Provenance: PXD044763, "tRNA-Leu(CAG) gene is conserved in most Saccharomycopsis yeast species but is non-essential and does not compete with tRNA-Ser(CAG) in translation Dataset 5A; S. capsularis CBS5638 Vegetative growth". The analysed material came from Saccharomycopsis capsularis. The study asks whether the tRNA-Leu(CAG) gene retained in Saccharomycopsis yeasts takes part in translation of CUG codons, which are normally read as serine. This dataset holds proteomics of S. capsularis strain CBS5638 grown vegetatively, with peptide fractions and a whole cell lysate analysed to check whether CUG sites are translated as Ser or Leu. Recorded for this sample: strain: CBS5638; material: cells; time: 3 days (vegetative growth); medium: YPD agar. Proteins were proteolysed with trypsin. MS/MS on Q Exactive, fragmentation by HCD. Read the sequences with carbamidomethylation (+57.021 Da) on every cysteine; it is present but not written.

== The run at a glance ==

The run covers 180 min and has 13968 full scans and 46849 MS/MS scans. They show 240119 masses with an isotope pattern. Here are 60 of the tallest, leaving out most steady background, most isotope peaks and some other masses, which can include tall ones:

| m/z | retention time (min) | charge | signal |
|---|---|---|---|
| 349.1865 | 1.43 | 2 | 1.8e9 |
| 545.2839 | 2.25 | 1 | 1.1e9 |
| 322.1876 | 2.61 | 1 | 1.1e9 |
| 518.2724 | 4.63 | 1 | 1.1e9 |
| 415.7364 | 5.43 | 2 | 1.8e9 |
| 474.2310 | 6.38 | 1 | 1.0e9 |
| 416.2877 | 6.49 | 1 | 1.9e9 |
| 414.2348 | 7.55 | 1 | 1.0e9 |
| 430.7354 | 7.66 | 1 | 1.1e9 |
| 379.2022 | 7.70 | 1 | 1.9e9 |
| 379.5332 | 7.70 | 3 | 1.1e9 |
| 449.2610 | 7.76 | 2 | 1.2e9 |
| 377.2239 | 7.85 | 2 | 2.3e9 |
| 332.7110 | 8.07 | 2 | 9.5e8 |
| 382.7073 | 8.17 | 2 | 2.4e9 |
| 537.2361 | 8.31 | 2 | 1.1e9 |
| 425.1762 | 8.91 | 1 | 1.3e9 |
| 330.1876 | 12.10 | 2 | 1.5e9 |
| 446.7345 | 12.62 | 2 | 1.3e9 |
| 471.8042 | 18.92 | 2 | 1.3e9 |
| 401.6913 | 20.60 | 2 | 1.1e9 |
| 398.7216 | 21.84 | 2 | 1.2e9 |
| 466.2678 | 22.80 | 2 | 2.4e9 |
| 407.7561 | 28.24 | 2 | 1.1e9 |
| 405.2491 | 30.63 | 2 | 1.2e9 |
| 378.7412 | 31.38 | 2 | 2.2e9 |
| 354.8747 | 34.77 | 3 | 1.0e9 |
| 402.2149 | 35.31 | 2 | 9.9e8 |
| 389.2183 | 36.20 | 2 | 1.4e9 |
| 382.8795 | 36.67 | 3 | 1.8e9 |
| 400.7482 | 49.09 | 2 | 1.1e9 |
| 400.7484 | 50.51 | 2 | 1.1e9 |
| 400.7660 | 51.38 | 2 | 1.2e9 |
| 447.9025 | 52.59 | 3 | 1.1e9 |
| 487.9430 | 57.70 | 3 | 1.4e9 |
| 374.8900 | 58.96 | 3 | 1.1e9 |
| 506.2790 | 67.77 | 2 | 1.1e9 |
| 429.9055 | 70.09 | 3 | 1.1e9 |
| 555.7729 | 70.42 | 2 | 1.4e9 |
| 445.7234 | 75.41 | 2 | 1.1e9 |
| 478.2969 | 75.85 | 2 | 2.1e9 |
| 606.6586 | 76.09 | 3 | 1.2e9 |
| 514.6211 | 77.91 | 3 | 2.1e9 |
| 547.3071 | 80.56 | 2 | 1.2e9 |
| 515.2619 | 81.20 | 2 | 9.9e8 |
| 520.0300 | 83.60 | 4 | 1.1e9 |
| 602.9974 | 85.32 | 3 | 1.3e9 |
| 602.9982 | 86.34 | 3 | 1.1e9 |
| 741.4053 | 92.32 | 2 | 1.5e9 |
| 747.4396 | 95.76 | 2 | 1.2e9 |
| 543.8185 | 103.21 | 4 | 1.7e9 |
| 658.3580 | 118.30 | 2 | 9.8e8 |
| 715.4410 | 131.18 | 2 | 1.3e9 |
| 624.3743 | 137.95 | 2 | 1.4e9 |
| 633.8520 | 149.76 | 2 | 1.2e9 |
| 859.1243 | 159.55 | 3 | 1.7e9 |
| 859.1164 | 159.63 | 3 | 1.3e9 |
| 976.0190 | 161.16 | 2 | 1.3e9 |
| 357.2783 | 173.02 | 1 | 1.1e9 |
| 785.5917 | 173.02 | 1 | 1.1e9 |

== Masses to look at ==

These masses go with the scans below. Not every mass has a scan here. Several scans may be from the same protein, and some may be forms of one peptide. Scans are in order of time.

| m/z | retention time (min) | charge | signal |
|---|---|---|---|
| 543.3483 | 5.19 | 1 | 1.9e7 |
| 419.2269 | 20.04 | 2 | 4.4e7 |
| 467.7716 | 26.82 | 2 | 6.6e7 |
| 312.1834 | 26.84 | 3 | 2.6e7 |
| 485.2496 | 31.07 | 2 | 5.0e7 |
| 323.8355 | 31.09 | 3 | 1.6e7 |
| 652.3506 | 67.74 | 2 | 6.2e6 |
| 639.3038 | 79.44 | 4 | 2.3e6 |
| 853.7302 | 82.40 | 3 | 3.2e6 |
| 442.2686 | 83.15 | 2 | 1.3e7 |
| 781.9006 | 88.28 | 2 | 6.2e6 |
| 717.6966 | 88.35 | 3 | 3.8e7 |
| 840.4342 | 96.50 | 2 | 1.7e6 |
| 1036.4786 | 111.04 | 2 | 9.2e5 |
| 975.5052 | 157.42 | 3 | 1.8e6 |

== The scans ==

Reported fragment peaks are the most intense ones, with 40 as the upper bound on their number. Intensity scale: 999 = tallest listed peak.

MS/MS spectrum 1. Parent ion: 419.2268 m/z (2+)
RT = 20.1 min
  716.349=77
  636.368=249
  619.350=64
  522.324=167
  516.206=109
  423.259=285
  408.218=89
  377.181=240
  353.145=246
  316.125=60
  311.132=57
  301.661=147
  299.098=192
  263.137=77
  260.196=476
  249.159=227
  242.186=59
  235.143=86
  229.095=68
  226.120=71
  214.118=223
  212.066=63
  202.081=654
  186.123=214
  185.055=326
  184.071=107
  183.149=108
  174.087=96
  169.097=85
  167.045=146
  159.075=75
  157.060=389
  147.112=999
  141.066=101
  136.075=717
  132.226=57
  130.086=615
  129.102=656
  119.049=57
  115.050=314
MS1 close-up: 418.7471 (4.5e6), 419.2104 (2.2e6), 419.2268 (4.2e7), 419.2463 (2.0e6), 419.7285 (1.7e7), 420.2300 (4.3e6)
Suggested sequence: NSNVYLK [near certain]
Peak identities: y1-H2O+ (129.10), y1-NH3+ (130.09), Y immonium (136.08), y1+ (147.11), a2+ (174.09), b2-H2O+ (184.07), b2-NH3+ (185.06), internal NV-CO (186.12), b2+ (202.08), internal NV (214.12), internal VY-CO (235.14), y2-H2O+ (242.19), y2+ (260.20), internal VY (263.14), b3-NH3+ (299.10), b3+ (316.13), internal NVY (377.18), y3+ (423.26), y4+ (522.32), y5+ (636.37)

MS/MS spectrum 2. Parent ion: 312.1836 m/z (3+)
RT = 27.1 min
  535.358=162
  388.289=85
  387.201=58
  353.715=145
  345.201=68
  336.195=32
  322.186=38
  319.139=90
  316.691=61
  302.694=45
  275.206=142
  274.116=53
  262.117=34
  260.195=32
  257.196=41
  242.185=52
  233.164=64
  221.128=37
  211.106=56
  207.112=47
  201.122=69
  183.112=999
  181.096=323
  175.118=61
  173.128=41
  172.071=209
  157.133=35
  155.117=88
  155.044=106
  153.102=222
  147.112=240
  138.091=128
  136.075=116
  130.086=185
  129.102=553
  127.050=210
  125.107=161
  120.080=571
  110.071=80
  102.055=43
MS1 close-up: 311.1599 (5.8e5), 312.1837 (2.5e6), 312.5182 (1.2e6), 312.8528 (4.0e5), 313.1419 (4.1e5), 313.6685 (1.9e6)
Suggested sequence: EVGNFIKK [near certain]
Peak identities: a1+ (102.06), F immonium (120.08), y1-H2O+ (129.10), y1-NH3+ (130.09), y1+ (147.11), a2+ (201.12), b2-H2O+ (211.11), y2-H2O+ (257.20), y2+ (275.21), y5-NH3++ (316.69), internal GNF (319.14), y6-NH3++ (345.20), y6++ (353.72), y3+ (388.29), y4+ (535.36)

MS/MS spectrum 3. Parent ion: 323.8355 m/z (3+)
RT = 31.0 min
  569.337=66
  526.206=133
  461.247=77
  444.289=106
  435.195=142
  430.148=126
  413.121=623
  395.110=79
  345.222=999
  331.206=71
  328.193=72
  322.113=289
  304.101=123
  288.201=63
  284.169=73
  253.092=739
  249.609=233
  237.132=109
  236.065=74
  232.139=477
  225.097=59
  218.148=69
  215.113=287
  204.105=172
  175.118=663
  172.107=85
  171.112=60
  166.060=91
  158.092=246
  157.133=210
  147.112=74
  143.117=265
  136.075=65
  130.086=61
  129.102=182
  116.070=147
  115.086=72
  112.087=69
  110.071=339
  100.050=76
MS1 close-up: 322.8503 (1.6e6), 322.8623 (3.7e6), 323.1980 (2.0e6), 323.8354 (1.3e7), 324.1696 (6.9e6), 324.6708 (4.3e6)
Suggested sequence: DHCIVIGR [near certain]
Peak identities: H immonium (110.07), R-NH3 immonium (112.09), internal IG-CO (143.12), y1-NH3+ (158.09), internal IG (171.11), y1+ (175.12), y2-NH3+ (215.11), a2+ (225.10), y2+ (232.14), b2+ (253.09), y3-NH3+ (328.19), y3+ (345.22), b3-H2O+ (395.11), b3+ (413.12), y4+ (444.29), b4+ (526.21)

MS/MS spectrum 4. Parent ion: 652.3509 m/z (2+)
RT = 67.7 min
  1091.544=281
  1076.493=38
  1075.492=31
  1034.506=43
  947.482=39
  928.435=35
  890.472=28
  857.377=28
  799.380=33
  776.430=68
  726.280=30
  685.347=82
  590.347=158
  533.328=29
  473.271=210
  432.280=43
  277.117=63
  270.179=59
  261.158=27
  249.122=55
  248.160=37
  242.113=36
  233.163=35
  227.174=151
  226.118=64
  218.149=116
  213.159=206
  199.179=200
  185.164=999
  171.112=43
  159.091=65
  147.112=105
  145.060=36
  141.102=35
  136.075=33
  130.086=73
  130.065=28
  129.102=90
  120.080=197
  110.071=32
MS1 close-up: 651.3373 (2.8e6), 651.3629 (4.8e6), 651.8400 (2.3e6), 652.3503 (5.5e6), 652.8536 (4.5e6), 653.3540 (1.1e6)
Suggested sequence: VIGSGNWGTTIAK [near certain]
Peak identities: y1-H2O+ (129.10), y1-NH3+ (130.09), internal GS (145.06), y1+ (147.11), W immonium (159.09), internal IG (171.11), a2+ (185.16), b2+ (213.16), y2+ (218.15), b3+ (270.18), y4+ (432.28), y5+ (533.33), y6+ (590.35), y7+ (776.43), y8+ (890.47), y9+ (947.48), y10+ (1034.51), y11+ (1091.54)

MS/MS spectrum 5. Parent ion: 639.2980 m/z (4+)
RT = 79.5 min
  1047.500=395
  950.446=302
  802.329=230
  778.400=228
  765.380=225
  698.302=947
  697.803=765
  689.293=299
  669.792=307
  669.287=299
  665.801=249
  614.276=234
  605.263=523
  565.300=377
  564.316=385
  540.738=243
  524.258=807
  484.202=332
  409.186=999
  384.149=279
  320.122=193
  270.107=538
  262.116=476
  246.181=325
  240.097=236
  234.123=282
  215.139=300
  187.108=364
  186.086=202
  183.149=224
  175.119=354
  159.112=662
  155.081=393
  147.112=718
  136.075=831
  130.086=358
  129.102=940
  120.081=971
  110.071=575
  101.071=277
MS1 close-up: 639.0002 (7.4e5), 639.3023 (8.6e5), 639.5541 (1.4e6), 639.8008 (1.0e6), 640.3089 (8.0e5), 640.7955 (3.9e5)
Suggested sequence: SVEM(ox)HHETLEQGLPGDNVGFN(deam)VK [toss-up]; alternatively SVEM(ox)HHETLEQGLPGDN(deam)VGFNVK [toss-up]
The peaks do not settle the modification site.
Peak identities (first sequence): Q immonium (101.07), H immonium (110.07), F immonium (120.08), y1-H2O+ (129.10), y1-NH3+ (130.09), y1+ (147.11), internal PG (155.08), a2+ (159.11), internal QG (186.09), b2+ (187.11), internal TL (215.14), y2+ (246.18), internal PGD (270.11), internal GFN(deam) (320.12), internal PGDN (384.15), b8++ (484.20), y10++ (524.26), b9++ (540.74), y5+ (565.30), b10++ (605.26), b11++ (669.29), b11++ M+1 (669.79), b12-NH3++ (689.29), b12++ (697.80), b12++ M+1 (698.30), y7+ (778.40), y9+ (950.45), y10+ (1047.50)

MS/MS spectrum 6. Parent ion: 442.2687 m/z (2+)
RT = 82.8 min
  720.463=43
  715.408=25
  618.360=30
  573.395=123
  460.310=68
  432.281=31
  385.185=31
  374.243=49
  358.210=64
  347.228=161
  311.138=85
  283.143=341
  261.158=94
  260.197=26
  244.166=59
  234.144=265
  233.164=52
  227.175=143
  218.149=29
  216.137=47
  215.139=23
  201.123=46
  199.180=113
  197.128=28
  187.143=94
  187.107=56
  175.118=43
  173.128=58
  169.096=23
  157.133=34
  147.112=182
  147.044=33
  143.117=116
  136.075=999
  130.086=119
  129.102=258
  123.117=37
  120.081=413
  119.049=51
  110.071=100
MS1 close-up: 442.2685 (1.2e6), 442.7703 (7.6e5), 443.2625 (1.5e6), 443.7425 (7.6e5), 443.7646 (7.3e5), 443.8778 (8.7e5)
Suggested sequence: YFLIISK [near certain]
Peak identities: F immonium (120.08), y1-H2O+ (129.10), y1-NH3+ (130.09), Y immonium (136.08), y1+ (147.11), internal IS-CO (173.13), internal LI-CO (199.18), internal IS (201.12), internal LI (227.18), internal FL-CO (233.16), y2+ (234.14), internal FL (261.16), a2+ (283.14), b2+ (311.14), y3+ (347.23), internal FLI (374.24), y4+ (460.31), y5+ (573.40), y6+ (720.46)

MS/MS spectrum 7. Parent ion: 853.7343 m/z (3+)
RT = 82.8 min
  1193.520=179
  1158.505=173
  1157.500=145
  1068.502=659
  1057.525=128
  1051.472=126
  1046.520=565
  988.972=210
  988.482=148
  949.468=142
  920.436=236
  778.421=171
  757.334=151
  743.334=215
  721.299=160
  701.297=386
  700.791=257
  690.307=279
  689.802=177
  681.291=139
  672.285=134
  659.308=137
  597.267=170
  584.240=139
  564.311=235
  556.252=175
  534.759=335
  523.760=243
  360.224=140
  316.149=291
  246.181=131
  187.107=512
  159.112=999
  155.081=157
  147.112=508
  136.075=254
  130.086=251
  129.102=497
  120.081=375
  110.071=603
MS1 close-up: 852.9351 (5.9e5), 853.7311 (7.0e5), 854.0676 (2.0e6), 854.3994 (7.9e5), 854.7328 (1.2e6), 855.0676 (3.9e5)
Suggested sequence: no reliable match

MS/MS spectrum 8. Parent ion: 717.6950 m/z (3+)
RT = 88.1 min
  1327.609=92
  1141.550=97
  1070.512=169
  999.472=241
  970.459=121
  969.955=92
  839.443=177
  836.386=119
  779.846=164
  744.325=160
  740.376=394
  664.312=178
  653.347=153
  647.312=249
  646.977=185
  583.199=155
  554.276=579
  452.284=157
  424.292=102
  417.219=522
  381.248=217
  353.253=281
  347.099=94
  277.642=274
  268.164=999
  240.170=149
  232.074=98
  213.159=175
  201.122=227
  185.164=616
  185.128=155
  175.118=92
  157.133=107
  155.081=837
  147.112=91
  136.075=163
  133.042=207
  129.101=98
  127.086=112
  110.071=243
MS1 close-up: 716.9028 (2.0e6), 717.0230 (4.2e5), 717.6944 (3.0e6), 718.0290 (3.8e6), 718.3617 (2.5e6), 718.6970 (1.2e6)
Suggested sequence: no confident match

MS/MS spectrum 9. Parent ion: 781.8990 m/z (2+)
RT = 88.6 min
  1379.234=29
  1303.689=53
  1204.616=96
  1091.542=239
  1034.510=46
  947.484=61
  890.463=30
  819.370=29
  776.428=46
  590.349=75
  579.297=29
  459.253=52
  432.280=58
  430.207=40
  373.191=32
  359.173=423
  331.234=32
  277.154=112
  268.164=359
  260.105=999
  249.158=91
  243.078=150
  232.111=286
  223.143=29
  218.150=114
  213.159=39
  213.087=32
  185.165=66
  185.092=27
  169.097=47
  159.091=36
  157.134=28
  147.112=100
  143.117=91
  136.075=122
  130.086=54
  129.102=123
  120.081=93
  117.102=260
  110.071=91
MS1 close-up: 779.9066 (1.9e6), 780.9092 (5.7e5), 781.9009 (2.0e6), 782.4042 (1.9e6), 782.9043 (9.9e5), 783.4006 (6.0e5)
Against scan 4, the neutral mass is about 259.10 Da heavier. Recurring here: scan 4's y2+, y4+, y6+, y7+, y8+, y9+, y10+ and y11+.
Suggested sequence: VCVIGSGNWGTTIAK [near certain]
Peak identities: y1-H2O+ (129.10), y1-NH3+ (130.09), y1+ (147.11), W immonium (159.09), internal VI-CO (185.17), internal VI (213.16), y2+ (218.15), a2+ (232.11), b2+ (260.11), y3+ (331.23), b3+ (359.17), internal CVI (373.19), internal CVIG (430.21), y4+ (432.28), y6+ (590.35), y7+ (776.43), y8+ (890.46), y9+ (947.48), y10+ (1034.51), y11+ (1091.54), y12+ (1204.62), y13+ (1303.69)

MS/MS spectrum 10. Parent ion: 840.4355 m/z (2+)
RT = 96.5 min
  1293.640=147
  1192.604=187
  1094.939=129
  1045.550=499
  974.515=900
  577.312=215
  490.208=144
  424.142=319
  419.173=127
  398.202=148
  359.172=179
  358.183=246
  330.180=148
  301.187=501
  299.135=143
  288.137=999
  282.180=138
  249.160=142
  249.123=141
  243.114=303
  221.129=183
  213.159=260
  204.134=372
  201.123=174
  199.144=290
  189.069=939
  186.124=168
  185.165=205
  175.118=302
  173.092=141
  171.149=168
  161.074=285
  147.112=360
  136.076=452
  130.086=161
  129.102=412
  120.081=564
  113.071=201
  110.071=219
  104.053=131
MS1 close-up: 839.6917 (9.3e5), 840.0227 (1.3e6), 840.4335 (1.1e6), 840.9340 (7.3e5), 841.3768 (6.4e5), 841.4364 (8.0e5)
Suggested sequence: GMVVTFAPSNVTTEVK [very likely]
Peak identities: M immonium (104.05), F immonium (120.08), y1-H2O+ (129.10), y1-NH3+ (130.09), y1+ (147.11), a2+ (161.07), internal VV-CO (171.15), b2+ (189.07), internal VV (199.14), internal VT (201.12), internal TF-CO (221.13), internal TF (249.12), b3+ (288.14), internal PSN (299.14), internal PSNV (398.20), y5+ (577.31), y9+ (974.52), y10+ (1045.55), y11+ (1192.60)

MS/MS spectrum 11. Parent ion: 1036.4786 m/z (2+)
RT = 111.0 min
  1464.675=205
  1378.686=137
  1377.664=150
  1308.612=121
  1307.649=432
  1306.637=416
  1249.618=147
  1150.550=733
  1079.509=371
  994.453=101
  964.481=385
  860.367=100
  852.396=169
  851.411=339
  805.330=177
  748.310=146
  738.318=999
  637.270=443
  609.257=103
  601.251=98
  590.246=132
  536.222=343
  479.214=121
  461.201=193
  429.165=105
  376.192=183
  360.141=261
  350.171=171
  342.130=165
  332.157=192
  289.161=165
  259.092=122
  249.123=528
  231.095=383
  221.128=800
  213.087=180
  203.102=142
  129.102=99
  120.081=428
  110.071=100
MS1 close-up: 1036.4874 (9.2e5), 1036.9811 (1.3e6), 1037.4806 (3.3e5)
Suggested sequence: TFTEESAGVADLITTCSGGR [near certain]
Peak identities: F immonium (120.08), internal TT (203.10), internal TE-H2O (213.09), a2+ (221.13), internal TE (231.10), b2+ (249.12), internal EE (259.09), y3+ (289.16), b3-H2O+ (332.16), internal TEE-H2O (342.13), b3+ (350.17), internal TEE (360.14), y4+ (376.19), b4-H2O+ (461.20), b4+ (479.21), y5+ (536.22), b5-H2O+ (590.25), y6+ (637.27), y7+ (738.32), b7-H2O+ (748.31), b8-H2O+ (805.33), y8+ (851.41), y9+ (964.48), y10+ (1079.51), y11+ (1150.55), y12+ (1249.62), y13+ (1306.64), y13+ M+1 (1307.65), y14+ (1377.66)

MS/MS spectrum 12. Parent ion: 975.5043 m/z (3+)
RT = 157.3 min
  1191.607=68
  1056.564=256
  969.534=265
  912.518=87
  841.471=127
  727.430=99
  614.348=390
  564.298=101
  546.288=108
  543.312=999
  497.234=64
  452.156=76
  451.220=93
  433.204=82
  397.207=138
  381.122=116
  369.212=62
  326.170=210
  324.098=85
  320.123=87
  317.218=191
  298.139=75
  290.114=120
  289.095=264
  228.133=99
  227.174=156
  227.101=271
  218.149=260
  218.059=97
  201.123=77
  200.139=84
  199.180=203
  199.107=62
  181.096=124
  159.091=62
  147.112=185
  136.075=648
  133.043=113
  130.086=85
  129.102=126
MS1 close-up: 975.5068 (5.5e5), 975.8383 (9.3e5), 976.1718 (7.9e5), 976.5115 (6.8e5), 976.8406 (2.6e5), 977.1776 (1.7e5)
Suggested sequence: not identified

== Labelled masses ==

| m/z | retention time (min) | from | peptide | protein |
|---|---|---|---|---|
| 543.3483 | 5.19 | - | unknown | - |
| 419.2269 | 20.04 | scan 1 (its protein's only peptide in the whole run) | NSNVYLK | Mdm1 protein (A0AAV5QFD9) (rests on one peptide) |
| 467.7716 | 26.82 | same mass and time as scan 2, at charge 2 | EVGNFIKK | Translation elongation factor 1-alpha (A9QGY8) |
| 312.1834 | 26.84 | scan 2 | EVGNFIKK | Translation elongation factor 1-alpha (A9QGY8) |
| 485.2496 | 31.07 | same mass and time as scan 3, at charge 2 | DHCIVIGR | rRNA 2'-O-methyltransferase fibrillarin (A0AAV5QIP0) |
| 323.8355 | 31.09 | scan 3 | DHCIVIGR | rRNA 2'-O-methyltransferase fibrillarin (A0AAV5QIP0) |
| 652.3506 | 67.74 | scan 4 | VIGSGNWGTTIAK | Glycerol-3-phosphate dehydrogenase [NAD(+)] (A0AAV5QKB5) |
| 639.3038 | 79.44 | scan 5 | SVEM(ox)HHETLEQGLPGDNVGFN(deam)VK (site uncertain) | Translation elongation factor 1-alpha (A9QGY8) |
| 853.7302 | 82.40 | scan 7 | unknown | - |
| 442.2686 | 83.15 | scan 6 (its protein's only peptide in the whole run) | YFLIISK | Protein BCP1 (A0AAV5QJI4) (rests on one peptide) |
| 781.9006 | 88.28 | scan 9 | VCVIGSGNWGTTIAK | Glycerol-3-phosphate dehydrogenase [NAD(+)] (A0AAV5QKB5) |
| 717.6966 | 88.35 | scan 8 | unknown | - |
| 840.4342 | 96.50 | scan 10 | GMVVTFAPSNVTTEVK | Translation elongation factor 1-alpha (A9QGY8) |
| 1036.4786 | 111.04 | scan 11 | TFTEESAGVADLITTCSGGR | Glycerol-3-phosphate dehydrogenase [NAD(+)] (A0AAV5QKB5) |
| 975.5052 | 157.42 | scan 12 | unknown | - |

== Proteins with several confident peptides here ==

- Scans 2, 5 and 10: 3 peptides of Translation elongation factor 1-alpha (A9QGY8, Saccharomycopsis capsularis). These scans cover residues 72-79 and 174-212 of its 325 residues.
- Scans 4, 9 and 11: 3 peptides of Glycerol-3-phosphate dehydrogenase [NAD(+)] (DASC09_022750, A0AAV5QKB5, Saccharomycopsis crataegensis). These scans cover residues 34-48 and 288-307 of its 386 residues.